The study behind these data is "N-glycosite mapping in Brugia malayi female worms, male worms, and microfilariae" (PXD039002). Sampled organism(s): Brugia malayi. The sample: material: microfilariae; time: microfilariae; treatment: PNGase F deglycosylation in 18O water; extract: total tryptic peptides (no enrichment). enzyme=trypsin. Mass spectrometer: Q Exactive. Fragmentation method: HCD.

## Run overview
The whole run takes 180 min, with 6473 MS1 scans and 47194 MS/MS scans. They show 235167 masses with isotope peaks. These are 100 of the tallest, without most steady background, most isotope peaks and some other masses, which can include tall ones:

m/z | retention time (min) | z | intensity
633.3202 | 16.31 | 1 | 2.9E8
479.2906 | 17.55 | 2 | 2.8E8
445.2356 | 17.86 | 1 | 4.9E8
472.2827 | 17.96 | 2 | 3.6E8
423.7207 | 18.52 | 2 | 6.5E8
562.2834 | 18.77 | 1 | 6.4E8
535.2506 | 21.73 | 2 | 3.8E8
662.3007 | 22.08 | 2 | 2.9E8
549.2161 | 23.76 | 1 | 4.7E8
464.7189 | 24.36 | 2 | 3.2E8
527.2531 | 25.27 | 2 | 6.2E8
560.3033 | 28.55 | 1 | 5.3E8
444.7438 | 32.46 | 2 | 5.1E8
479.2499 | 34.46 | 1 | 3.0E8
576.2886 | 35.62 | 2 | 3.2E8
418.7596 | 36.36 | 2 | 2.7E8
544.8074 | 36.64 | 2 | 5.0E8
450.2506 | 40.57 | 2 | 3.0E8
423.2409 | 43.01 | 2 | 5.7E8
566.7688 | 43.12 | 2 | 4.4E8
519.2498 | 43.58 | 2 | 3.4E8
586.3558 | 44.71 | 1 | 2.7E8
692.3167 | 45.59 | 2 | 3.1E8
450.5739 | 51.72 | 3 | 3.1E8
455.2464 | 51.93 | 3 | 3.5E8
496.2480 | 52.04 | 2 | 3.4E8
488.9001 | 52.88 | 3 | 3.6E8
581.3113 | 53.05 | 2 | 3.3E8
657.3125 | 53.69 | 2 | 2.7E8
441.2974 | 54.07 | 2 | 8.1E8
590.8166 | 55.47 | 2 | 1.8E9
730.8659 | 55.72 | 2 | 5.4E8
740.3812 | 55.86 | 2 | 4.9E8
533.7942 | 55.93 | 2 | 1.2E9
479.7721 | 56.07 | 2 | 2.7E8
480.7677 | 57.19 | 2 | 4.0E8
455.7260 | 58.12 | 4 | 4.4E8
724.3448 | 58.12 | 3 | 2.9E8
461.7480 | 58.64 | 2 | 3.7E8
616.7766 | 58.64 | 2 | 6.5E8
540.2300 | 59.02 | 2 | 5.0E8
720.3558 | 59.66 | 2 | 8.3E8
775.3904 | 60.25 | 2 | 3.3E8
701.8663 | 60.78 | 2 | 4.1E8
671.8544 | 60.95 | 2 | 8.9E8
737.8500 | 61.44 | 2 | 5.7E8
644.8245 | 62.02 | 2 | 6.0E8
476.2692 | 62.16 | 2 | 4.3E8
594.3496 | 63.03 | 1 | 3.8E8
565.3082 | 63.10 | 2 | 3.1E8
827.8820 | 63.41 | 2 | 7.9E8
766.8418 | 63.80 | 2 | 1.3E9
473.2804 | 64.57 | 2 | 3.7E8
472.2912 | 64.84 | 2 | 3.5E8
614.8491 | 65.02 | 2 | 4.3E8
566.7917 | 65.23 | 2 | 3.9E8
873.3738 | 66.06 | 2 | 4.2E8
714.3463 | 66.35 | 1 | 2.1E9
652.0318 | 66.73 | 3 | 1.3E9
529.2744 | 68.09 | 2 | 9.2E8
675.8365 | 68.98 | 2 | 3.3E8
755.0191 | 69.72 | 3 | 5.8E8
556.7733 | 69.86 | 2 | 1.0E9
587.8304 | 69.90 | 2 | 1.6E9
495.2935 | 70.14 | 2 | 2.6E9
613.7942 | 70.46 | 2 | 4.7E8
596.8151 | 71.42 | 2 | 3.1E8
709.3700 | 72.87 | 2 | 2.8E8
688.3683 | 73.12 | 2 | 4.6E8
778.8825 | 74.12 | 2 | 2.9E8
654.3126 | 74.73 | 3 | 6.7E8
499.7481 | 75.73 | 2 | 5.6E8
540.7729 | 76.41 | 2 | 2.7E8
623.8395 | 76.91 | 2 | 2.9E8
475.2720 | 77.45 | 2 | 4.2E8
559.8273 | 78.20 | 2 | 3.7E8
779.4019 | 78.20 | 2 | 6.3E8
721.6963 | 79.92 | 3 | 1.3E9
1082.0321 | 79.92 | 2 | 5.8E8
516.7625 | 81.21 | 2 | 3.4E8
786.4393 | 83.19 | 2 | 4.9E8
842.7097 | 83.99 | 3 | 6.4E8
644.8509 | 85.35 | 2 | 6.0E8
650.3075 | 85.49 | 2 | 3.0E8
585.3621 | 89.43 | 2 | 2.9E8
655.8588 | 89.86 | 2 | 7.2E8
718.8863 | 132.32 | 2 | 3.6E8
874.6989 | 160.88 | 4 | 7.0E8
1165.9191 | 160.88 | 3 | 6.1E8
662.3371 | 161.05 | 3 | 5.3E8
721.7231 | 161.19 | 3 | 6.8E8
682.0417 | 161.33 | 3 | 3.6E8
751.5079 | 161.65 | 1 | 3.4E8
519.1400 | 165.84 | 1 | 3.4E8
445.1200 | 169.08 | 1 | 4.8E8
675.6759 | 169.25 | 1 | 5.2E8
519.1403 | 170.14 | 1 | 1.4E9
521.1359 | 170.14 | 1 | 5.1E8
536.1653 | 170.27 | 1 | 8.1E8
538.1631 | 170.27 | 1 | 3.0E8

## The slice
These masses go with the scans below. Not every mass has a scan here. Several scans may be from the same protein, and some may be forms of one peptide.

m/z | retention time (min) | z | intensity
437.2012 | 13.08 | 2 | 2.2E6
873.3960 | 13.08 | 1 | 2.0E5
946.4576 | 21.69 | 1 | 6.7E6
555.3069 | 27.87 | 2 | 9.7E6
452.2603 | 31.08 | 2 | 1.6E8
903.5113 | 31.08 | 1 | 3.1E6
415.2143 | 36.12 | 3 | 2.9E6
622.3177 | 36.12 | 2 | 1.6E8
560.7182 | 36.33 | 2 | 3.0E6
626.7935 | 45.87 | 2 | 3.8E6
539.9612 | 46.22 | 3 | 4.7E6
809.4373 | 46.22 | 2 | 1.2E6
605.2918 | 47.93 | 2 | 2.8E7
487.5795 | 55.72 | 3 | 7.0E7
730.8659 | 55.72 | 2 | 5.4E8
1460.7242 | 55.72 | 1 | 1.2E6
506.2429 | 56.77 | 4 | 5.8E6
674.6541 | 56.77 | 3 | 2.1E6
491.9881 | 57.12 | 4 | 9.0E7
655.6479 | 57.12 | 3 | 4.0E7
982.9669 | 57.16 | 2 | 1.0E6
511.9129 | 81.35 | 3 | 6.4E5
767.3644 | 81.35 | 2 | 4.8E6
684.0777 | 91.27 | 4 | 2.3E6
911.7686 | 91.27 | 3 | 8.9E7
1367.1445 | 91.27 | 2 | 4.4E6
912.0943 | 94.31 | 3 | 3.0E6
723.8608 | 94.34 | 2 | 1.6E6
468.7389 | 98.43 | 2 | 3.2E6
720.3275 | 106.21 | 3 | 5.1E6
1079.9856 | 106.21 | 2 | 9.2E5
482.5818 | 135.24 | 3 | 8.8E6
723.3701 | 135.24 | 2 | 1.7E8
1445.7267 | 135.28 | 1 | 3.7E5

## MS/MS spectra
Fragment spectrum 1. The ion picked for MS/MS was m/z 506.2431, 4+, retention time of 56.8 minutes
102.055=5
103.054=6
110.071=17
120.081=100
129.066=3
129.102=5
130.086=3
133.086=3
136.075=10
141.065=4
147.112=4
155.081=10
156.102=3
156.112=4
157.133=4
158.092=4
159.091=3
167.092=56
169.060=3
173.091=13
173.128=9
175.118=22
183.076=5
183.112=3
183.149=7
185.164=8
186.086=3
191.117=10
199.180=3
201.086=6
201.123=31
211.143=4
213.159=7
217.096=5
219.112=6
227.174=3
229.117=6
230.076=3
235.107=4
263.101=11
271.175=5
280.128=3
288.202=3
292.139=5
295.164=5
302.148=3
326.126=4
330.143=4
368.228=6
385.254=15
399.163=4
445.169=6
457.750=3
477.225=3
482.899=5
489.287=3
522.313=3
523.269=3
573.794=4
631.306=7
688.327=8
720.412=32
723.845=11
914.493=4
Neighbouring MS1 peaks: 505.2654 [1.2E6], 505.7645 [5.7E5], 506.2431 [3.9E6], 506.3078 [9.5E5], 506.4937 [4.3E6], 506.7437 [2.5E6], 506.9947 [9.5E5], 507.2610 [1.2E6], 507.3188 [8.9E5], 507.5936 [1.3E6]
Putative IDs:
1. EAFDIANDTMH(cam)PTHPIR 0.90
Source protein: 14-3-3-like protein 2, putative (Bm4259, A0A1P6C0L3)
Ion assignments: 102.06 a(1); 110.07 Imm-H; 120.08 Imm-F; 158.09 y(1)-NH3; 173.09 a(2); 175.12 y(1); 183.08 b(2)-H2O; 183.15 internal PI-CO; 186.09 internal AN; 191.12 internal AF-CO; 201.09 b(2); 201.12 internal DI-CO; 211.14 internal PI; 219.11 internal AF; 229.12 internal DI; 230.08 internal ND; 235.11 internal FD-CO; 263.10 internal FD; 271.18 y(2)-NH3; 288.20 y(2); 292.14 internal H(cam)P; 326.13 internal MH(cam); 330.14 b(3)-H2O; 368.23 y(3)-NH3; 385.25 y(3); 445.17 b(4)-H2O; 457.75 y(7) 2+; 482.90 y(12) 3+; 522.31 y(4); 523.27 y(8) 2+; 573.79 y(9) 2+; 631.31 y(10) 2+; 688.33 y(11) 2+; 720.41 y(6); 723.85 y(12) 2+; 914.49 y(7)

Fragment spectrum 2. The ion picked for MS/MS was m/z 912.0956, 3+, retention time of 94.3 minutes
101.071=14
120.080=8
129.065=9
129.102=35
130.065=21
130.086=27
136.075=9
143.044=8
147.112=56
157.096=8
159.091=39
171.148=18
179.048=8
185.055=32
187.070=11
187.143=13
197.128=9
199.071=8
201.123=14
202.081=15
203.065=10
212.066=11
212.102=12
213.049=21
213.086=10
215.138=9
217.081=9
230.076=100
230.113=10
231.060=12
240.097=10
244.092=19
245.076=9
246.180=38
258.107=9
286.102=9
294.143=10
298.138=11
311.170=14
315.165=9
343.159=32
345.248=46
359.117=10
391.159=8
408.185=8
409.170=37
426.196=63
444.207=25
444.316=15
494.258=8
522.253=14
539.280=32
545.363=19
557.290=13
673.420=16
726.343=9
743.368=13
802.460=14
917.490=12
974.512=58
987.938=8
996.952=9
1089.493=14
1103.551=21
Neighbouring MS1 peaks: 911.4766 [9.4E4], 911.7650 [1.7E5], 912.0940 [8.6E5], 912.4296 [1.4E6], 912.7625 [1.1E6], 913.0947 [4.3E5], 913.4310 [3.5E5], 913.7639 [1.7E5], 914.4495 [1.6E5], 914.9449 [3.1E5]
Putative IDs:
1. DNLTLWTSDAGVDDQEGN(deam)EQTVVVK 0.99
Source protein: 14-3-3-like protein 2, putative (Bm4259, A0A1P6C0L3)
Ion assignments: 101.07 Imm-Q; 129.07 internal AG; 129.10 y(1)-H2O; 130.09 y(1)-NH3; 147.11 y(1); 157.10 internal GV; 159.09 Imm-W; 185.06 internal SD-H2O; 187.07 internal DA; 187.14 internal LT-CO; 197.13 internal LT-H2O; 201.12 internal TV; 202.08 a(2); 203.07 internal SD; 212.07 b(2)-H2O; 212.10 internal QT-H2O; 213.05 b(2)-NH3; 215.14 internal LT; 217.08 internal N(deam)E-CO; 230.08 b(2); 230.11 internal QT; 231.06 internal DD; 240.10 internal QE-H2O; 244.09 internal DQ; 245.08 internal N(deam)E; 246.18 y(2); 258.11 internal QE; 315.17 a(3); 343.16 b(3); 345.25 y(3); 359.12 internal DDQ; 426.20 b(4)-H2O; 444.21 b(4); 444.32 y(4); 539.28 b(5)-H2O; 545.36 y(5); 557.29 b(5); 673.42 y(6); 726.34 b(6)-NH3; 743.37 b(6); 802.46 y(7); 917.49 y(8); 974.51 y(9); 987.94 y(19)-NH3 2+; 1089.49 y(20) 2+; 1103.55 y(10)

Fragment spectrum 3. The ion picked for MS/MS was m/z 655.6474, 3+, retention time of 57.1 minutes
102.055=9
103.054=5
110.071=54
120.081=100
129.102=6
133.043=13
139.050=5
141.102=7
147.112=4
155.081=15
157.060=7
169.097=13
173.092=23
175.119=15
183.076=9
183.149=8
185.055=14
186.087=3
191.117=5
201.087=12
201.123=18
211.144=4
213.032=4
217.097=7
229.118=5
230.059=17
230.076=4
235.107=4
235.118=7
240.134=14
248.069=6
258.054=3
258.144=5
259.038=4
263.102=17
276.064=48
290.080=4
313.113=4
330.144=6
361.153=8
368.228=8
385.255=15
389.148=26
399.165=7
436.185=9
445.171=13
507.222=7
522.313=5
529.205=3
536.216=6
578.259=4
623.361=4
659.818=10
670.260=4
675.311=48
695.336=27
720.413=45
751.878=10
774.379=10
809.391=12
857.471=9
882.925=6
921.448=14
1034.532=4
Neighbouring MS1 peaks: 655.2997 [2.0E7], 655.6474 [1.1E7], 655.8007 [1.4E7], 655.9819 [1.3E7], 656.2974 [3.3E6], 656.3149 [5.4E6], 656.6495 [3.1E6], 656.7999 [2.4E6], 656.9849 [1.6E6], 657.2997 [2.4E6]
Against scan 1, this peptide measures about 57.02 Da lighter. Shared peaks include scan 1's b(2), y(1), y(3), y(4) and y(6). Shifted by that mass, divided by the ion's charge: scan 1's y(7) to 857.47, y(11) 2+ to 659.82, y(12) 2+ to 695.34.
Putative IDs:
1. EAFDIANDTMHPTHPIR 0.99
Source protein: 14-3-3-like protein 2, putative (Bm4259, A0A1P6C0L3)
Ion assignments: 102.06 a(1); 110.07 Imm-H; 120.08 Imm-F; 173.09 a(2); 175.12 y(1); 183.08 b(2)-H2O; 183.15 internal PI-CO; 186.09 internal AN; 201.09 b(2); 201.12 internal DI-CO; 211.14 internal PI; 229.12 internal DI; 230.08 internal ND; 235.11 internal FD-CO; 235.12 internal HP; 263.10 internal FD; 330.14 b(3)-H2O; 368.23 y(3)-NH3; 385.26 y(3); 445.17 b(4)-H2O; 522.31 y(4); 623.36 y(5); 659.82 y(11) 2+; 695.34 y(12) 2+; 720.41 y(6); 751.88 y(13) 2+; 809.39 y(14) 2+; 857.47 y(7); 882.93 y(15) 2+
Probably co-isolated: C(cam)DIFVPAAC(cam)EK, charge 2, m/z 655.30; its peaks: 147.11 y(1); 276.06 b(2); 389.15 b(3); 436.19 y(3); 507.22 y(4); 536.22 b(4); 578.26 y(5); 675.31 y(6); 774.38 y(7); 921.45 y(8); 1034.53 y(9)

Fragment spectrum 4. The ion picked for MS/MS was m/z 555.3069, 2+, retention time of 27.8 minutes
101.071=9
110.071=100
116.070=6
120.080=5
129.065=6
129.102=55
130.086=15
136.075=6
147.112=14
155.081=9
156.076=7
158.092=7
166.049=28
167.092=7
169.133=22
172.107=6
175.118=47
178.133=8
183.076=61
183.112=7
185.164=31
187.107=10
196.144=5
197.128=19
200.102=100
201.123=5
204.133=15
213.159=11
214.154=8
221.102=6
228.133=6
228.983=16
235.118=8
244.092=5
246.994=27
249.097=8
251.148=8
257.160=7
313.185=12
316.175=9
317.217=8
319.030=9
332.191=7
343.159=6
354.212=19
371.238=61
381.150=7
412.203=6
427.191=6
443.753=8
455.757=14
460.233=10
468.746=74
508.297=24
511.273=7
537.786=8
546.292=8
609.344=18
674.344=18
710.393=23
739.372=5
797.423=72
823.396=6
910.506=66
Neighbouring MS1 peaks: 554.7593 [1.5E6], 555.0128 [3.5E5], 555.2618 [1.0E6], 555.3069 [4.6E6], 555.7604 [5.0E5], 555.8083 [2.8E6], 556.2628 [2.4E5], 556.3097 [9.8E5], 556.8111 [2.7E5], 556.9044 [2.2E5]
Putative IDs:
1. AQLSTTHPVR 0.99
Source protein: 14-3-3-like protein 2, putative (Bm4259, A0A1P6C0L3)
Ion assignments: 101.07 Imm-Q; 110.07 Imm-H; 158.09 y(1)-NH3; 169.13 internal PV-CO; 172.11 a(2); 175.12 y(1); 183.08 b(2)-NH3; 183.11 internal LS-H2O; 197.13 internal PV; 200.10 b(2); 201.12 internal LS; 235.12 internal HP; 257.16 y(2)-NH3; 313.19 b(3); 354.21 y(3)-NH3; 371.24 y(3); 427.19 internal STTH; 455.76 y(8) 2+; 508.30 y(4); 511.27 y(9)-NH3 2+; 609.34 y(5); 710.39 y(6); 739.37 b(7); 797.42 y(7); 910.51 y(8)

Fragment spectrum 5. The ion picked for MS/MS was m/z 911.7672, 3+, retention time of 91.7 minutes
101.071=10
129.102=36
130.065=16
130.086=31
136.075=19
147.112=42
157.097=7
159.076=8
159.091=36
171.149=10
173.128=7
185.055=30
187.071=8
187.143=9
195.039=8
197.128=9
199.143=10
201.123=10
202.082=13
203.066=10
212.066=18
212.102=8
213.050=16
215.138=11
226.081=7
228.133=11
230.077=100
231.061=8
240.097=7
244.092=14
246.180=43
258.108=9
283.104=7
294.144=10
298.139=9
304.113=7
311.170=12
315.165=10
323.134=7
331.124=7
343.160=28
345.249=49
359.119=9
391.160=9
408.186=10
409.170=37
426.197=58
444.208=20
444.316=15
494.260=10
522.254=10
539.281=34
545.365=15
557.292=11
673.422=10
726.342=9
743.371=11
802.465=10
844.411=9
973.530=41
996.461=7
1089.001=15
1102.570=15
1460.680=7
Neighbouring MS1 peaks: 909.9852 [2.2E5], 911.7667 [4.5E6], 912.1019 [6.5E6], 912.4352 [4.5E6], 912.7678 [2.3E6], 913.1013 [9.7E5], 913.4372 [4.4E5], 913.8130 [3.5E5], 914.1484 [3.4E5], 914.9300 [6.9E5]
Compared with scan 2, this peptide measures about 0.99 Da lighter. Recurring here: that scan's b(6), y(1), y(2), y(3), y(4), y(5), y(6) and y(7). Moved by the same mass, divided by the ion's charge: scan 2's y(9) to 973.53, y(10) to 1102.57, y(20) 2+ to 1089.00.
Putative IDs:
1. DNLTLWTSDAGVDDQEGNEQTVVVK 0.99
Source protein: 14-3-3-like protein 2, putative (Bm4259, A0A1P6C0L3)
Ion assignments: 101.07 Imm-Q; 129.10 y(1)-H2O; 130.09 y(1)-NH3; 147.11 y(1); 157.10 internal GV; 159.08 internal DA-CO; 159.09 Imm-W; 171.15 internal VV-CO; 173.13 y(3) 2+; 185.06 internal SD-H2O; 187.07 internal DA; 187.14 internal LT-CO; 197.13 internal LT-H2O; 199.14 internal VV; 201.12 internal TV; 202.08 a(2); 203.07 internal SD; 212.07 b(2)-H2O; 213.05 b(2)-NH3; 215.14 internal LT; 228.13 internal NL; 230.08 b(2); 231.06 internal DD; 240.10 internal QE-H2O; 244.09 internal DQ; 246.18 y(2); 258.11 internal QE; 304.11 internal TSD; 315.17 a(3); 331.12 internal SDAG; 343.16 b(3); 345.25 y(3); 359.12 internal DDQ; 426.20 b(4)-H2O; 444.21 b(4); 444.32 y(4); 539.28 b(5)-H2O; 545.37 y(5); 557.29 b(5); 673.42 y(6); 726.34 b(6)-NH3; 743.37 b(6); 802.47 y(7); 844.41 b(7); 973.53 y(9); 1089.00 y(20) 2+; 1102.57 y(10); 1460.68 y(13)

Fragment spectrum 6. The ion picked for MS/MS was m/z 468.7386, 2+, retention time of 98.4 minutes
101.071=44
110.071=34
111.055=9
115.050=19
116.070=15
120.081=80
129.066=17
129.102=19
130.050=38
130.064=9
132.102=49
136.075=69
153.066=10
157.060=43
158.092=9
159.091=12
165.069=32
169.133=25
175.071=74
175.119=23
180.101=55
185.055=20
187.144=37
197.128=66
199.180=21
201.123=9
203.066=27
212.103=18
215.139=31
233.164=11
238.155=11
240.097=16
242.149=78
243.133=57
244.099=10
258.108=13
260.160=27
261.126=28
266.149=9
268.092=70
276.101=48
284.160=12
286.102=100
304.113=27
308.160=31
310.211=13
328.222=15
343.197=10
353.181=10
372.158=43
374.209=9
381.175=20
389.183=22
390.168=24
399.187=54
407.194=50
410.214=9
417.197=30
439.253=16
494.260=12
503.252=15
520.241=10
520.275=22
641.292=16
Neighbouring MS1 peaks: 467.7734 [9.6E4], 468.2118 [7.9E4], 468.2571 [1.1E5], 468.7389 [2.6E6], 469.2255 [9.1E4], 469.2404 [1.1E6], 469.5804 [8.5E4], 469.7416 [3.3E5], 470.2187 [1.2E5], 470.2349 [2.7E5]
Putative IDs:
1. DSTLIM(ox)QL 0.99
Source protein: 14-3-3-like protein 2, putative (Bm4259, A0A1P6C0L3)
Ion assignments: 101.07 Imm-Q; 132.10 y(1); 175.07 a(2); 185.06 b(2)-H2O; 203.07 b(2); 242.15 y(2)-H2O; 243.13 y(2)-NH3; 260.16 y(2); 286.10 b(3)-H2O; 304.11 b(3); 310.21 internal TLI-H2O; 328.22 internal TLI; 343.20 y(3)-CH4SO; 374.21 internal LIM(ox); 389.18 y(3)-H2O; 390.17 y(3)-NH3; 399.19 b(4)-H2O; 407.19 y(3); 417.20 b(4); 503.25 y(4)-NH3; 520.28 y(4)

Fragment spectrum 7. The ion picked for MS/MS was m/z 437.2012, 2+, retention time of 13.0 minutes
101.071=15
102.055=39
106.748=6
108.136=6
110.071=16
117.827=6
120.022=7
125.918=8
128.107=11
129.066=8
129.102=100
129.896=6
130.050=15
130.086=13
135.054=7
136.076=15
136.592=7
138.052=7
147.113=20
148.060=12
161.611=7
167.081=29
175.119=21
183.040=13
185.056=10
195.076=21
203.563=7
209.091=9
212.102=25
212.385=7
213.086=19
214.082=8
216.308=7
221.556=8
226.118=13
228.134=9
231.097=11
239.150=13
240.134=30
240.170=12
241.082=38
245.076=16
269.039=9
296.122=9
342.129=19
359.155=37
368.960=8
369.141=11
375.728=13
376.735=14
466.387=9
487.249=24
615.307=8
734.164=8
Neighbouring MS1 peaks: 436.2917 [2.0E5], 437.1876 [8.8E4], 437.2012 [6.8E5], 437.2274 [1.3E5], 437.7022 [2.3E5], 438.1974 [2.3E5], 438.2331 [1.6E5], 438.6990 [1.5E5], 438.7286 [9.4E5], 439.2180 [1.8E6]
Putative IDs:
1. EEQKPNE 0.90
Source protein: 14-3-3-like protein 2, putative (Bm4259, A0A1P6C0L3)
Ion assignments: 101.07 Imm-Q; 102.06 a(1); 130.05 y(1)-H2O; 148.06 y(1); 231.10 a(2); 241.08 b(2)-H2O; 245.08 y(2)-NH3; 342.13 y(3)-NH3; 359.16 y(3); 369.14 b(3)-H2O; 487.25 y(4); 615.31 y(5)

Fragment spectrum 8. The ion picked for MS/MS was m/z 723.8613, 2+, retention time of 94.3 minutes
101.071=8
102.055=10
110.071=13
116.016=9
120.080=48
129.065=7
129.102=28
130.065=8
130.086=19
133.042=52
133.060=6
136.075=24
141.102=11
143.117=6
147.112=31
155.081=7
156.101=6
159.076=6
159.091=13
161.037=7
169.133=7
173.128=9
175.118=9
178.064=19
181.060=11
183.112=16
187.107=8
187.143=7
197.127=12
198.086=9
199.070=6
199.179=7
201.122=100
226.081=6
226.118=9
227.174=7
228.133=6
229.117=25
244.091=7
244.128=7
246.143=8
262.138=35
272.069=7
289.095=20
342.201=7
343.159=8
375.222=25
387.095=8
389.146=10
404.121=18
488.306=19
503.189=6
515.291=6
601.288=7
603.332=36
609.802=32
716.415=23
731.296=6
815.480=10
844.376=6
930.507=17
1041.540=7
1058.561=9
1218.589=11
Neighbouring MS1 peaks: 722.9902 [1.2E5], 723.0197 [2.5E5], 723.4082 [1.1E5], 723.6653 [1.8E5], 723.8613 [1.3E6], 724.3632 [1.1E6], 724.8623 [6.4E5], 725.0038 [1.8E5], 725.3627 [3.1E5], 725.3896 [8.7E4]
Putative IDs:
1. DIC(cam)QDVLN(deam)LLDK 0.99
Source protein: 14-3-3-like protein 2, putative (Bm4259, A0A1P6C0L3)
Ion assignments: 101.07 Imm-Q; 129.10 y(1)-H2O; 130.09 y(1)-NH3; 133.04 Imm-C(cam); 147.11 y(1); 199.18 internal LL-CO; 201.12 a(2); 227.17 internal LL; 229.12 b(2); 244.09 internal QD; 244.13 y(2)-H2O; 262.14 y(2); 289.10 internal C(cam)Q; 342.20 internal LN(deam)L; 343.16 internal QDV; 375.22 y(3); 389.15 b(3); 404.12 internal C(cam)QD; 488.31 y(4); 503.19 internal C(cam)QDV; 601.29 y(10)-NH3 2+; 603.33 y(5); 609.80 y(10) 2+; 716.42 y(6); 731.30 b(6); 815.48 y(7); 844.38 b(7); 930.51 y(8); 1041.54 y(9)-NH3; 1058.56 y(9); 1218.59 y(10)

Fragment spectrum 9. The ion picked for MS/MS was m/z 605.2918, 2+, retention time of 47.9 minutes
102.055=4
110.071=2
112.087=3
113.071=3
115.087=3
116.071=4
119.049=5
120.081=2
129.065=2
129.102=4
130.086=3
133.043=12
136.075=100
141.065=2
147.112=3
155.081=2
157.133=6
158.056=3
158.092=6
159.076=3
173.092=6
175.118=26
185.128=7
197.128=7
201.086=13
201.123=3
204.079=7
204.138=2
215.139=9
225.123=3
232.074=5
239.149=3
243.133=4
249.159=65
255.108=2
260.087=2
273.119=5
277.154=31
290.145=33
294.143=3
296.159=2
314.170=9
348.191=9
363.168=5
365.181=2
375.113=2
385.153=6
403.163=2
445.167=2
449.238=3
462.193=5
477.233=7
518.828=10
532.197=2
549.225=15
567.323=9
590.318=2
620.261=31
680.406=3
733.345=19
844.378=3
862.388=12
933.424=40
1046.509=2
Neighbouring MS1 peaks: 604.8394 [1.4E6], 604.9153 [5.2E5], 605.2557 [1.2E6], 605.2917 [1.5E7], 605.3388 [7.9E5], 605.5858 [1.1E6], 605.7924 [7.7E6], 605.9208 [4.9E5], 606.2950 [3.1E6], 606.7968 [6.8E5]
Putative IDs:
1. YLAEIASGDDR 0.99
Source protein: a variant or close relative of 14-3-3-like protein 2, putative (Bm4259, A0A1P6C0L3)
Ion assignments: 102.06 Imm-E; 112.09 Imm-R-NH3; 136.08 Imm-Y; 141.07 internal AS-H2O; 157.13 internal LA-CO; 158.09 y(1)-NH3; 159.08 internal AS; 173.09 internal AE-CO; 175.12 y(1); 185.13 internal LA; 201.09 internal AE; 215.14 internal EI-CO; 225.12 internal EI-H2O; 243.13 internal EI; 249.16 a(2); 260.09 internal SGD; 273.12 y(2)-NH3; 277.15 b(2); 290.15 y(2); 296.16 internal LAE-H2O; 314.17 internal LAE; 348.19 b(3); 375.11 internal SGDD; 445.17 y(4)-NH3; 449.24 a(4); 462.19 y(4); 477.23 b(4); 532.20 y(5)-NH3; 549.23 y(5); 590.32 b(5); 620.26 y(6); 733.35 y(7); 844.38 y(8)-H2O; 862.39 y(8); 933.42 y(9); 1046.51 y(10)

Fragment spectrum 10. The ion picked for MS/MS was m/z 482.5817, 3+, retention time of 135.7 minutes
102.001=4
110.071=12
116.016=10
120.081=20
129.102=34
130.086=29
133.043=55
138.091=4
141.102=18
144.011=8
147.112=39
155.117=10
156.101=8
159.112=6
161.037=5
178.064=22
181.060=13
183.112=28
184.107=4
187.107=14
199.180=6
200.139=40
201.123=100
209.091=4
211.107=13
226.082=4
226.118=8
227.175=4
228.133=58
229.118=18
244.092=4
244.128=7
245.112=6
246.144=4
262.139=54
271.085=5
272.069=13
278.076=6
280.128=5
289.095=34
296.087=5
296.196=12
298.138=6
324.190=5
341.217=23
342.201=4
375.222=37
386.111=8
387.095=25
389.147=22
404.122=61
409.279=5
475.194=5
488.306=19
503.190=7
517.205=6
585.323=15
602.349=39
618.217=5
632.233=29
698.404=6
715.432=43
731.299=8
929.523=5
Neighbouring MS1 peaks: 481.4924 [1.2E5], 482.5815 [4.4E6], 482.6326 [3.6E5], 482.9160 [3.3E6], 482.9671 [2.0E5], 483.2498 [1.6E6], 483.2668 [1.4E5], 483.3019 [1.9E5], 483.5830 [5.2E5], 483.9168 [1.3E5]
Compared with scan 8, the neutral mass is about 0.98 Da lighter. Recurring here: that scan's b(2), b(3), b(6), y(1), y(2), y(3) and y(4). Moved by the same mass: that scan's y(5) to 602.35, y(6) to 715.43, y(8) to 929.52.
Putative IDs:
1. DIC(cam)QDVLNLLDK 0.99
Source protein: 14-3-3-like protein 2, putative (Bm4259, A0A1P6C0L3)
Ion assignments: 129.10 y(1)-H2O; 130.09 y(1)-NH3; 133.04 Imm-C(cam); 147.11 y(1); 199.18 internal LL-CO; 200.14 internal LN-CO; 201.12 a(2); 211.11 b(2)-H2O; 227.18 internal LL; 228.13 internal LN; 229.12 b(2); 244.09 internal QD; 244.13 y(2)-H2O; 245.11 y(2)-NH3; 262.14 y(2); 289.10 internal C(cam)Q; 341.22 internal LNL; 342.20 internal LLD; 375.22 y(3); 389.15 b(3); 404.12 internal C(cam)QD; 488.31 y(4); 503.19 internal C(cam)QDV; 517.21 b(4); 585.32 y(5)-NH3; 602.35 y(5); 632.23 b(5); 698.40 y(6)-NH3; 715.43 y(6); 731.30 b(6); 929.52 y(8)

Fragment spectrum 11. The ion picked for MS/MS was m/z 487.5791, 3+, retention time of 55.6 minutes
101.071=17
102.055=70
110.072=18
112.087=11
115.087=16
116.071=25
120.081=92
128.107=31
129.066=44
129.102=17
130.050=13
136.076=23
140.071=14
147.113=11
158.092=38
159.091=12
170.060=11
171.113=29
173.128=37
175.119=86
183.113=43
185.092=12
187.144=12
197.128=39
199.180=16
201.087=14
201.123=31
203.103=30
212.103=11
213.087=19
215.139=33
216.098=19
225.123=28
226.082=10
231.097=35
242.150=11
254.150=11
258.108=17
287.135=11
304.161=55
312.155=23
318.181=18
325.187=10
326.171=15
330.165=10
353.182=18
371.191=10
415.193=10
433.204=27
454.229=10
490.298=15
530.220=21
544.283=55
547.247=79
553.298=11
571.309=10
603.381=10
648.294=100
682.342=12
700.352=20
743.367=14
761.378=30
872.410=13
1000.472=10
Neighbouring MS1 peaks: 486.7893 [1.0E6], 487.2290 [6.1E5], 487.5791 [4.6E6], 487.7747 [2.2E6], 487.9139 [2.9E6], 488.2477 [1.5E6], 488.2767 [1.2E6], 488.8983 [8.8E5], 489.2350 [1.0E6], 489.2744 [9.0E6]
Putative IDs:
1. VTELGAELTNEER 0.99
Source protein: 14-3-3-like protein 2, putative (Bm4259, A0A1P6C0L3)
Ion assignments: 101.07 internal GA-CO; 102.06 Imm-E; 112.09 Imm-R-NH3; 129.07 internal GA; 158.09 y(1)-NH3; 171.11 internal LG; 173.13 a(2); 175.12 y(1); 183.11 b(2)-H2O; 187.14 internal LT-CO; 197.13 internal LT-H2O; 201.09 internal AE; 201.12 b(2); 203.10 internal TE-CO; 213.09 internal TE-H2O; 215.14 internal LT; 216.10 internal TN; 231.10 internal TE; 242.15 internal LGA; 258.11 internal GAE; 287.14 y(2)-NH3; 304.16 y(2); 312.16 b(3)-H2O; 330.17 b(3); 371.19 internal ELGA; 415.19 y(3)-H2O; 433.20 y(3); 530.22 y(4)-NH3; 547.25 y(4); 553.30 b(6)-H2O; 571.31 b(6); 648.29 y(5); 682.34 b(7)-H2O; 700.35 b(7); 743.37 y(6)-H2O; 761.38 y(6); 872.41 y(7)-H2O; 1000.47 y(9)-H2O

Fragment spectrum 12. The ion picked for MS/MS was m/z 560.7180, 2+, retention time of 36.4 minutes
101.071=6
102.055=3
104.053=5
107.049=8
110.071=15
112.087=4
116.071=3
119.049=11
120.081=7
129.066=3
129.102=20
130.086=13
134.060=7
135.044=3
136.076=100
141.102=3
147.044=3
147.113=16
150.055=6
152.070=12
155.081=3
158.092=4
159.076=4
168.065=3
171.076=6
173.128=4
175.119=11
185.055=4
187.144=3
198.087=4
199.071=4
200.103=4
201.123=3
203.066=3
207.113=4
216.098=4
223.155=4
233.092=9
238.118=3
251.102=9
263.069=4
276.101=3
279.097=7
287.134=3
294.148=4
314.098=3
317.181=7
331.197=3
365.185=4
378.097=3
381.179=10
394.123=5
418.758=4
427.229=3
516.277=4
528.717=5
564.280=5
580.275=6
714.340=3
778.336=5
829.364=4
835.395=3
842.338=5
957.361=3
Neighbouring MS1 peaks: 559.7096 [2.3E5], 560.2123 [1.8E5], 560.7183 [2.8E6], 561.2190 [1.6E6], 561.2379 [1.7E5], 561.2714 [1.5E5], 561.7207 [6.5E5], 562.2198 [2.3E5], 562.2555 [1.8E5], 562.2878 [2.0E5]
Putative IDs:
1. YDDM(ox)AQSM(ox)K 0.99
Source protein: 14-3-3-like protein 2, putative (Bm4259, A0A1P6C0L3)
Ion assignments: 101.07 Imm-Q; 104.05 Imm-M; 129.10 y(1)-H2O; 130.09 y(1)-NH3; 136.08 Imm-Y; 147.11 y(1); 198.09 internal QS-H2O; 200.10 internal AQ; 216.10 internal QS; 251.10 a(2); 263.07 internal DM(ox); 279.10 b(2); 287.13 internal AQS; 294.15 y(2); 317.18 y(3)-CH4SO; 378.10 internal DDM(ox); 381.18 y(3); 394.12 b(3); 516.28 y(5)-CH4SO; 528.72 p-CH4SO 2+; 580.28 y(5); 778.34 y(7)-CH4SO; 842.34 y(7); 957.36 y(8)

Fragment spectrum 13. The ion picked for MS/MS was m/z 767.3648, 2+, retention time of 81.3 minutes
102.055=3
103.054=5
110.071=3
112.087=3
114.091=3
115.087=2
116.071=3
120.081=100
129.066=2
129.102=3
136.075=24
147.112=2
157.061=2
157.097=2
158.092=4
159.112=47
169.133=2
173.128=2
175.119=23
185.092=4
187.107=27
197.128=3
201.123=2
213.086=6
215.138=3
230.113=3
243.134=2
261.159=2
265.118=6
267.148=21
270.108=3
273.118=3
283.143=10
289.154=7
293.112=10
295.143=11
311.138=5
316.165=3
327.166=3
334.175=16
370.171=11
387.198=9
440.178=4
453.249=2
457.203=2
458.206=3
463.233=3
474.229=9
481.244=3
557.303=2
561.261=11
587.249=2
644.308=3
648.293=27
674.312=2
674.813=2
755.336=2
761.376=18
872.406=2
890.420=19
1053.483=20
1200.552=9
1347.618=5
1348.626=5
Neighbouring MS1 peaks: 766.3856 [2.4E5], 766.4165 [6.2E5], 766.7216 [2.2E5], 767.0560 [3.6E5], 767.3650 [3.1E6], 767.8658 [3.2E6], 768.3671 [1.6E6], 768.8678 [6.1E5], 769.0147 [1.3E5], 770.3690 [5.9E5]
Putative IDs:
1. SVFFYEISSSPDR 0.99
Source protein: 14-3-3-like protein 2, putative (Bm4259, A0A1P6C0L3)
Ion assignments: 102.06 Imm-E; 112.09 Imm-R-NH3; 120.08 Imm-F; 136.08 Imm-Y; 157.10 internal SP-CO; 158.09 y(1)-NH3; 159.11 a(2); 173.13 internal IS-CO; 175.12 y(1); 185.09 internal SP; 187.11 b(2); 201.12 internal IS; 213.09 internal PD; 215.14 internal EI-CO; 243.13 internal EI; 265.12 internal YE-CO; 267.15 internal FF-CO; 273.12 y(2)-NH3; 283.14 internal FY-CO; 293.11 internal YE; 295.14 internal FF; 311.14 internal FY; 316.17 b(3)-H2O; 334.18 b(3); 370.17 y(3)-NH3; 387.20 y(3); 440.18 internal FYE; 453.25 a(4); 457.20 y(4)-NH3; 458.21 internal FFY; 463.23 b(4)-H2O; 474.23 y(4); 481.24 b(4); 561.26 y(5); 587.25 internal FFYE; 644.31 b(5); 648.29 y(6); 674.31 y(11) 2+; 674.81 y(11) 2+ iso1; 755.34 b(6)-H2O; 761.38 y(7); 872.41 y(8)-H2O; 890.42 y(8); 1053.48 y(9); 1200.55 y(10); 1347.62 y(11); 1348.63 y(11) iso1

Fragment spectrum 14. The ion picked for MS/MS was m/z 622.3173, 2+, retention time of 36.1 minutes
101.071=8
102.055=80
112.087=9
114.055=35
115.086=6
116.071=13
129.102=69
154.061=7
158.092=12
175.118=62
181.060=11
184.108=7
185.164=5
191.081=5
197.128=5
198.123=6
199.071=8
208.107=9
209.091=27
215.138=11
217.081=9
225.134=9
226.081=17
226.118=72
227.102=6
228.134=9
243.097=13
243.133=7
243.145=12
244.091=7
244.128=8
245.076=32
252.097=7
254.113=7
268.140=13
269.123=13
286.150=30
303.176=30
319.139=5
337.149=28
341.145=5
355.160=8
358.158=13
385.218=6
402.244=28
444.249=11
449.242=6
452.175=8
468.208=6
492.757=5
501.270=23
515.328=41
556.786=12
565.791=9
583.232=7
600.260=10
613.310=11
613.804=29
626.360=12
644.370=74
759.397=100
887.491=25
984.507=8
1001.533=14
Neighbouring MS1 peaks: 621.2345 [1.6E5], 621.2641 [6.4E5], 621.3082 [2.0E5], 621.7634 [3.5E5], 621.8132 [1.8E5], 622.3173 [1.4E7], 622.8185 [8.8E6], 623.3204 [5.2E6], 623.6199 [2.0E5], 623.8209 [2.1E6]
Putative IDs:
1. (ac)-AENKDELVQR 0.99
Source protein: 14-3-3-like protein 2, putative (Bm4259, A0A1P6C0L3)
Ion assignments: 101.07 Imm-Q; 102.06 Imm-E; 112.09 Imm-R-NH3; 114.06 b(1); 158.09 y(1)-NH3; 175.12 y(1); 215.14 internal EL-CO; 217.08 internal DE-CO; 226.08 internal EN-H2O; 228.13 internal VQ; 243.10 b(2); 243.13 internal EL; 243.15 internal NK; 244.09 internal EN; 244.13 internal KD; 245.08 internal DE; 286.15 y(2)-NH3; 303.18 y(2); 358.16 internal DEL; 385.22 y(3)-NH3; 402.24 y(3); 444.25 y(7) 2+; 468.21 b(4)-NH3; 492.76 y(8)-NH3 2+; 501.27 y(8) 2+; 515.33 y(4); 556.79 y(9)-H2O 2+; 565.79 y(9) 2+; 583.23 b(5)-NH3; 600.26 b(5); 613.31 p-H2O 2+; 613.80 p-NH3 2+; 626.36 y(5)-H2O; 644.37 y(5); 759.40 y(6); 887.49 y(7); 984.51 y(8)-NH3; 1001.53 y(8)

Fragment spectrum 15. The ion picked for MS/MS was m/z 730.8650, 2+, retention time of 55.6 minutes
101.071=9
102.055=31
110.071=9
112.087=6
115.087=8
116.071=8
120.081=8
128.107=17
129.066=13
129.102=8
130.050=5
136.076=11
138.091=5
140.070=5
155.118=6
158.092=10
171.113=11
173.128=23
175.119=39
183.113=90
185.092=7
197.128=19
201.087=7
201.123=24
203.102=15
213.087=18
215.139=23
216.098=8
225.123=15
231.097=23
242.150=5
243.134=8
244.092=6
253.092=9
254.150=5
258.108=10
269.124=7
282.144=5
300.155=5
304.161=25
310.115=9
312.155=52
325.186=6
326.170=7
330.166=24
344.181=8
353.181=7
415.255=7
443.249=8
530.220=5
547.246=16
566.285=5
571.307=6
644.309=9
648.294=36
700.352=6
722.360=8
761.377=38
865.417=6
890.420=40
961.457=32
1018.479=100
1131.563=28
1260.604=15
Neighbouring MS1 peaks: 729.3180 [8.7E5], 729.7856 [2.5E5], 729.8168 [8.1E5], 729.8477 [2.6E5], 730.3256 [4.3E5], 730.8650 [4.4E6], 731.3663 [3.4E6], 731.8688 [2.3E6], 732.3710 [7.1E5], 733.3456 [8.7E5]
Same neutral mass as scan 11, in a different charge state and at about the same time. The peaks in common include that scan's b(3), b(6), b(7), y(1), y(2), y(4), y(5) and y(6).
Putative IDs:
1. VTELGAELTNEER 0.99
Source protein: 14-3-3-like protein 2, putative (Bm4259, A0A1P6C0L3)
Ion assignments: 101.07 internal GA-CO; 102.06 Imm-E; 112.09 Imm-R-NH3; 129.07 internal GA; 158.09 y(1)-NH3; 171.11 internal LG; 173.13 a(2); 175.12 y(1); 183.11 b(2)-H2O; 197.13 internal LT-H2O; 201.09 internal AE; 201.12 b(2); 203.10 internal TE-CO; 213.09 internal TE-H2O; 215.14 internal LT; 216.10 internal TN; 225.12 internal EL-H2O; 231.10 internal TE; 242.15 internal LGA; 243.13 internal EL; 244.09 internal NE; 258.11 internal GAE; 282.14 internal ELG-H2O; 300.16 internal ELG; 304.16 y(2); 312.16 b(3)-H2O; 326.17 internal TEL-H2O; 330.17 b(3); 344.18 internal TEL; 415.26 a(4); 443.25 b(4); 530.22 y(4)-NH3; 547.25 y(4); 566.29 y(10) 2+; 571.31 b(6); 648.29 y(5); 700.35 b(7); 761.38 y(6); 890.42 y(7); 961.46 y(8); 1018.48 y(9); 1131.56 y(10); 1260.60 y(11)

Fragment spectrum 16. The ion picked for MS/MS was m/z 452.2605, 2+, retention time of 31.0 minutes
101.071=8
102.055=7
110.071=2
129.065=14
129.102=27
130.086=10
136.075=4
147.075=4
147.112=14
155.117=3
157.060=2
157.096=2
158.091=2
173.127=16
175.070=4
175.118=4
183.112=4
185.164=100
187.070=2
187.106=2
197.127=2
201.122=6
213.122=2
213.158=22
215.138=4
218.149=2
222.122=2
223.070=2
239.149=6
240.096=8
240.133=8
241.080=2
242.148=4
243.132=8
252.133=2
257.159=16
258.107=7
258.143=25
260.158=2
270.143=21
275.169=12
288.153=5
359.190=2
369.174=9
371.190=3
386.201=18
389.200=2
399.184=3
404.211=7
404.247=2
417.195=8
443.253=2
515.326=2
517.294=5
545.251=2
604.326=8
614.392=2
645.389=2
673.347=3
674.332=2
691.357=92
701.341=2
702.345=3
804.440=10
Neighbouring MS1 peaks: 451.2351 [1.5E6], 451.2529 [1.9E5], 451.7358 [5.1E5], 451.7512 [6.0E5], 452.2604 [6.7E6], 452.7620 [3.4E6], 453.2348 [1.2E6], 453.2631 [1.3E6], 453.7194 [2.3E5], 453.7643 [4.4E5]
Putative IDs:
1. VISSIEQK 0.95
Source protein: 14-3-3-like protein 2, putative (Bm4259, A0A1P6C0L3)
Ion assignments: 101.07 Imm-Q; 102.06 Imm-E; 129.10 y(1)-H2O; 130.09 y(1)-NH3; 147.08 internal SS-CO; 147.11 y(1); 157.06 internal SS-H2O; 173.13 internal IS-CO; 175.07 internal SS; 183.11 internal IS-H2O; 185.16 a(2); 201.12 internal IS; 213.16 b(2); 215.14 internal IE-CO; 240.10 internal EQ-H2O; 243.13 internal IE; 257.16 y(2)-H2O; 258.11 internal EQ; 258.14 y(2)-NH3; 270.14 internal ISS-H2O; 275.17 y(2); 288.15 internal ISS; 371.19 internal IEQ; 386.20 y(3)-H2O; 404.21 y(3); 417.20 internal SSIE; 443.25 p-H2O 2+; 517.29 y(4); 604.33 y(5); 673.35 y(6)-H2O; 674.33 y(6)-NH3; 691.36 y(6); 804.44 y(7)

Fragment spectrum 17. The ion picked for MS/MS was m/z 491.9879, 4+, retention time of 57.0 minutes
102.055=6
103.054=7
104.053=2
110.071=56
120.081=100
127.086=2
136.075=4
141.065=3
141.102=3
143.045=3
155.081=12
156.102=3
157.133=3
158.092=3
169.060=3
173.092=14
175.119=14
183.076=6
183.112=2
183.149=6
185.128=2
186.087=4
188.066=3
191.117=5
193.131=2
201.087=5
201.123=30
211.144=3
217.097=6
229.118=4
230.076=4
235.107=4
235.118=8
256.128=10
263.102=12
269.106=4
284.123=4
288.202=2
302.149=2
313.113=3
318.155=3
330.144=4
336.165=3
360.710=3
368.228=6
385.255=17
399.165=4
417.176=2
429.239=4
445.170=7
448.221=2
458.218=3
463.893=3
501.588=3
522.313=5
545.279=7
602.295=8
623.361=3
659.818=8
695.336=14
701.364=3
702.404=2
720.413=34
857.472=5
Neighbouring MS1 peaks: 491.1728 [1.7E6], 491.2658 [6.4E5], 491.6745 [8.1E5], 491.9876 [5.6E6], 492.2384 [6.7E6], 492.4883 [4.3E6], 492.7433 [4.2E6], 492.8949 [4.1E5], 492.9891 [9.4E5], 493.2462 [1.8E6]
Same neutral mass as scan 3, at another charge and at about the same time. The peaks in common include scan 3's y(1), y(3), y(4), y(5), y(6), y(7), y(11) 2+ and y(12) 2+.
Putative IDs:
1. EAFDIANDTMHPTHPIR 0.99
Source protein: 14-3-3-like protein 2, putative (Bm4259, A0A1P6C0L3)
Ion assignments: 102.06 a(1); 104.05 Imm-M; 110.07 Imm-H; 120.08 Imm-F; 157.13 internal IA-CO; 158.09 y(1)-NH3; 173.09 a(2); 175.12 y(1); 183.08 b(2)-H2O; 183.15 internal PI-CO; 185.13 internal IA; 186.09 internal AN; 193.13 y(3) 2+; 201.09 b(2); 201.12 internal DI-CO; 211.14 internal PI; 229.12 internal DI; 230.08 internal ND; 235.11 internal FD-CO; 235.12 internal HP; 263.10 internal FD; 269.11 internal MH; 288.20 y(2); 318.16 internal HPT-H2O; 330.14 b(3)-H2O; 336.17 internal HPT; 360.71 y(6) 2+; 368.23 y(3)-NH3; 385.26 y(3); 429.24 y(7) 2+; 445.17 b(4)-H2O; 463.89 y(12) 3+; 501.59 y(13) 3+; 522.31 y(4); 545.28 y(9) 2+; 623.36 y(5); 659.82 y(11) 2+; 695.34 y(12) 2+; 702.40 y(6)-H2O; 720.41 y(6); 857.47 y(7)

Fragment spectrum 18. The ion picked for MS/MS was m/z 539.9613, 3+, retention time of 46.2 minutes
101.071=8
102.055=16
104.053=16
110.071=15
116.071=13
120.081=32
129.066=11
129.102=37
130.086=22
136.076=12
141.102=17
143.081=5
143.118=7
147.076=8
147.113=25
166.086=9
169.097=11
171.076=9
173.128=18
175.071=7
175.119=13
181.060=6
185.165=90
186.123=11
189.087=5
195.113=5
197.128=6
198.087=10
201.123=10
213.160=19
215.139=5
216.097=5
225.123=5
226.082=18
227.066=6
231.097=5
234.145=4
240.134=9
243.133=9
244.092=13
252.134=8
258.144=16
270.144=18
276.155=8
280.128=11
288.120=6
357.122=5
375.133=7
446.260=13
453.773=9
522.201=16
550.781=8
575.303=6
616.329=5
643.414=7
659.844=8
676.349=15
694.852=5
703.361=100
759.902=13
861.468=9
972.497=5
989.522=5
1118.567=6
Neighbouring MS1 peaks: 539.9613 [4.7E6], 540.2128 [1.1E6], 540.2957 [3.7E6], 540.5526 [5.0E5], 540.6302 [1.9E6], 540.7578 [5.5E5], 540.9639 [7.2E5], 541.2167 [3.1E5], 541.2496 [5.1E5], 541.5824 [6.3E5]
Against scan 16, the neutral mass is about 714.36 Da heavier. Recurring here: that scan's b(2) and y(1). Moved by the same mass: that scan's y(2) to 989.52 (y(8) here), y(3) to 1118.57 (y(9) here).
Putative IDs:
1. VISSIEQK(cam)TEGLEK 0.90
Source protein: 14-3-3-like protein 2, putative (Bm4259, A0A1P6C0L3)
Ion assignments: 101.07 Imm-Q; 102.06 Imm-E; 129.10 y(1)-H2O; 130.09 y(1)-NH3; 147.08 internal SS-CO; 147.11 y(1); 173.13 internal IS-CO; 175.07 internal SS; 185.17 a(2); 201.12 internal IS; 213.16 b(2); 215.14 internal IE-CO; 225.12 internal IE-H2O; 231.10 internal TE; 243.13 internal IE; 258.14 y(2)-H2O; 276.16 y(2); 288.12 internal TEG; 446.26 y(4); 550.78 y(9)-H2O 2+; 575.30 y(5); 616.33 y(10) 2+; 659.84 y(11) 2+; 676.35 y(6); 694.85 y(12)-NH3 2+; 703.36 y(12) 2+; 759.90 y(13) 2+; 861.47 y(7); 972.50 y(8)-NH3; 989.52 y(8); 1118.57 y(9)

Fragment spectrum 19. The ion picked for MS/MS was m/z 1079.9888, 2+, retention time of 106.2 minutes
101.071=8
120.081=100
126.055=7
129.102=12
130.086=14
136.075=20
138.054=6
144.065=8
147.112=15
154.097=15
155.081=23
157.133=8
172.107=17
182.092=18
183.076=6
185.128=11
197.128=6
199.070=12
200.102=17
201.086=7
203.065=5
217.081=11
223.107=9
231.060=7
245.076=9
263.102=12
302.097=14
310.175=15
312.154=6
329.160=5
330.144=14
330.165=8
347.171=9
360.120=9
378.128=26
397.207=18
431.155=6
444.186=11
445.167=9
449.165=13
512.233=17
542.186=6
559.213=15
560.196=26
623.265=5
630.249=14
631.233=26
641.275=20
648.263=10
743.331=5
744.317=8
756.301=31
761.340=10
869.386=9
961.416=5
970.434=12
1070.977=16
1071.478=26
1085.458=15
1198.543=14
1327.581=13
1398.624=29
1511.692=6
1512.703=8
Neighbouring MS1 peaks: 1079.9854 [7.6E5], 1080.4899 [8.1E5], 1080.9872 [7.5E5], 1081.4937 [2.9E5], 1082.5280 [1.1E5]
Putative IDs:
1. QAFDDAIAELDTLN(deam)EDSYK 0.99
Source protein: 14-3-3-like protein 2, putative (Bm4259, A0A1P6C0L3)
Ion assignments: 101.07 a(1); 120.08 Imm-F; 129.10 y(1)-H2O; 130.09 y(1)-NH3; 136.08 Imm-Y; 147.11 y(1); 157.13 internal AI-CO; 172.11 a(2); 182.09 b(2)-H2O; 183.08 b(2)-NH3; 185.13 internal AI; 199.07 internal DT-H2O; 200.10 b(2); 201.09 internal AE; 203.07 internal DS; 217.08 internal DT; 231.06 internal DD; 245.08 internal N(deam)E; 263.10 internal FD; 302.10 internal DDA; 310.18 y(2); 312.15 internal LDT-H2O; 329.16 b(3)-H2O; 330.14 b(3)-NH3; 330.17 internal LDT; 347.17 b(3); 378.13 internal FDD; 397.21 y(3); 444.19 b(4)-H2O; 445.17 b(4)-NH3; 449.17 internal AFDD; 512.23 y(4); 559.21 b(5)-H2O; 560.20 b(5)-NH3; 623.27 y(5)-H2O; 630.25 b(6)-H2O; 631.23 b(6)-NH3; 641.28 y(5); 648.26 b(6); 743.33 b(7)-H2O; 744.32 b(7)-NH3; 756.30 y(6); 761.34 b(7); 869.39 y(7); 961.42 b(9); 970.43 y(8); 1070.98 p-H2O 2+; 1071.48 p-NH3 2+; 1085.46 y(9); 1198.54 y(10); 1327.58 y(11); 1398.62 y(12)

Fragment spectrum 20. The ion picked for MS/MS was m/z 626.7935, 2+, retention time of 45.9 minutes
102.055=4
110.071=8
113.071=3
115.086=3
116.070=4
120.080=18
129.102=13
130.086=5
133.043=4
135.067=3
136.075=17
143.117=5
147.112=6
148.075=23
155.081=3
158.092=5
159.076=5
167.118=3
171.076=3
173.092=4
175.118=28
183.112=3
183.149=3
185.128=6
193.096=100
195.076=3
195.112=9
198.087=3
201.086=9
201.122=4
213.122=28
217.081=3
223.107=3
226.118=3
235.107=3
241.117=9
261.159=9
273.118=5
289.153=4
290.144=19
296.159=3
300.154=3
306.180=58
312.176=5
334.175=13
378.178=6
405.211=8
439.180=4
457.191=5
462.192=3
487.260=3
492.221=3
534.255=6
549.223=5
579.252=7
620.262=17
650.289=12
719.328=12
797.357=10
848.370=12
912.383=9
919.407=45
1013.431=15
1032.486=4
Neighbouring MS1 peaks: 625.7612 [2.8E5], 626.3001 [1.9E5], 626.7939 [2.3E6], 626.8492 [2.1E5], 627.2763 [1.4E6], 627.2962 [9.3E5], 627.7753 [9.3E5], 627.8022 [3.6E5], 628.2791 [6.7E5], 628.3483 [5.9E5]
Putative IDs:
1. (cam)-YLAEVASGDDR 0.85
2. something else 0.15
Source protein: 14-3-3-like protein 2, putative (Bm4259, A0A1P6C0L3)
Ion assignments: 102.06 Imm-E; 136.08 Imm-Y; 158.09 y(1)-NH3; 159.08 internal AS; 173.09 internal AE-CO; 175.12 y(1); 185.13 internal LA; 193.10 a(1); 201.09 internal AE; 273.12 y(2)-NH3; 290.14 y(2); 300.15 internal AEV; 306.18 a(2); 334.18 b(2); 405.21 b(3); 462.19 y(4); 534.26 b(4); 549.22 y(5); 620.26 y(6); 719.33 y(7); 848.37 y(8); 919.41 y(9); 1032.49 y(10)

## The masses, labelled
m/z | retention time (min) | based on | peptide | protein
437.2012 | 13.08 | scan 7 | EEQKPNE | 14-3-3-like protein 2, putative (A0A1P6C0L3)
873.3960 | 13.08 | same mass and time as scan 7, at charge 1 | EEQKPNE | 14-3-3-like protein 2, putative (A0A1P6C0L3)
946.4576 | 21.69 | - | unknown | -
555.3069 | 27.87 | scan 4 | AQLSTTHPVR | 14-3-3-like protein 2, putative (A0A1P6C0L3)
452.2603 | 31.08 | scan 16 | VISSIEQK | 14-3-3-like protein 2, putative (A0A1P6C0L3)
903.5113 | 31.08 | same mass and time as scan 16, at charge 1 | VISSIEQK | 14-3-3-like protein 2, putative (A0A1P6C0L3)
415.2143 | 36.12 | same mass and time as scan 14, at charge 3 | (ac)-AENKDELVQR | 14-3-3-like protein 2, putative (A0A1P6C0L3)
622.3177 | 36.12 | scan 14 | (ac)-AENKDELVQR | 14-3-3-like protein 2, putative (A0A1P6C0L3)
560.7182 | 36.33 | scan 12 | YDDM(ox)AQSM(ox)K | 14-3-3-like protein 2, putative (A0A1P6C0L3)
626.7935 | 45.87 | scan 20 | (cam)-YLAEVASGDDR | 14-3-3-like protein 2, putative (A0A1P6C0L3)
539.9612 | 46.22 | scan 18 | VISSIEQK(cam)TEGLEK | 14-3-3-like protein 2, putative (A0A1P6C0L3)
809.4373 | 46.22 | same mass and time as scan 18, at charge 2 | VISSIEQK(cam)TEGLEK | 14-3-3-like protein 2, putative (A0A1P6C0L3)
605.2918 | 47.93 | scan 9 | YLAEIASGDDR | a variant or close relative of 14-3-3-like protein 2, putative (A0A1P6C0L3)
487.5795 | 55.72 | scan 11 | VTELGAELTNEER | 14-3-3-like protein 2, putative (A0A1P6C0L3)
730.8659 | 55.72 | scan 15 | VTELGAELTNEER | 14-3-3-like protein 2, putative (A0A1P6C0L3)
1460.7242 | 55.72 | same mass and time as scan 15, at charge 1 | VTELGAELTNEER | 14-3-3-like protein 2, putative (A0A1P6C0L3)
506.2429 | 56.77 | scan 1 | EAFDIANDTMH(cam)PTHPIR | 14-3-3-like protein 2, putative (A0A1P6C0L3)
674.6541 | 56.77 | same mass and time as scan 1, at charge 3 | EAFDIANDTMH(cam)PTHPIR | 14-3-3-like protein 2, putative (A0A1P6C0L3)
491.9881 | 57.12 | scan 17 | EAFDIANDTMHPTHPIR | 14-3-3-like protein 2, putative (A0A1P6C0L3)
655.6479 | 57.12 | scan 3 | EAFDIANDTMHPTHPIR | 14-3-3-like protein 2, putative (A0A1P6C0L3)
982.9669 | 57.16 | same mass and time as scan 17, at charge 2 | EAFDIANDTMHPTHPIR | 14-3-3-like protein 2, putative (A0A1P6C0L3)
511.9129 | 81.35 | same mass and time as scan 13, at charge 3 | SVFFYEISSSPDR | 14-3-3-like protein 2, putative (A0A1P6C0L3)
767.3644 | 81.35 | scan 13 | SVFFYEISSSPDR | 14-3-3-like protein 2, putative (A0A1P6C0L3)
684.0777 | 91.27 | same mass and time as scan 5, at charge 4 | DNLTLWTSDAGVDDQEGNEQTVVVK | 14-3-3-like protein 2, putative (A0A1P6C0L3)
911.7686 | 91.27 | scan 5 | DNLTLWTSDAGVDDQEGNEQTVVVK | 14-3-3-like protein 2, putative (A0A1P6C0L3)
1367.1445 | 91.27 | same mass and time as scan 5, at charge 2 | DNLTLWTSDAGVDDQEGNEQTVVVK | 14-3-3-like protein 2, putative (A0A1P6C0L3)
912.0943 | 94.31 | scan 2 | DNLTLWTSDAGVDDQEGN(deam)EQTVVVK | 14-3-3-like protein 2, putative (A0A1P6C0L3)
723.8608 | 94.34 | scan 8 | DIC(cam)QDVLN(deam)LLDK | 14-3-3-like protein 2, putative (A0A1P6C0L3)
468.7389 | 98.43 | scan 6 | DSTLIM(ox)QL | 14-3-3-like protein 2, putative (A0A1P6C0L3)
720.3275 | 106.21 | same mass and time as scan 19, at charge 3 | QAFDDAIAELDTLN(deam)EDSYK | 14-3-3-like protein 2, putative (A0A1P6C0L3)
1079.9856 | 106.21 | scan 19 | QAFDDAIAELDTLN(deam)EDSYK | 14-3-3-like protein 2, putative (A0A1P6C0L3)
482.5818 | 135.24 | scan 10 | DIC(cam)QDVLNLLDK | 14-3-3-like protein 2, putative (A0A1P6C0L3)
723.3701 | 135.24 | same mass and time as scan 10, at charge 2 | DIC(cam)QDVLNLLDK | 14-3-3-like protein 2, putative (A0A1P6C0L3)
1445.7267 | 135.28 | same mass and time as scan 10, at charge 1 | DIC(cam)QDVLNLLDK | 14-3-3-like protein 2, putative (A0A1P6C0L3)

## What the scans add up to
- Scans 1, 2, 3, 4, 5, 6, 7, 8, 9, 10, 11, 12, 13, 14, 15, 16, 17, 18, 19 and 20: 15 peptides of 14-3-3-like protein 2, putative (Bm4259, A0A1P6C0L3) or of its close relatives.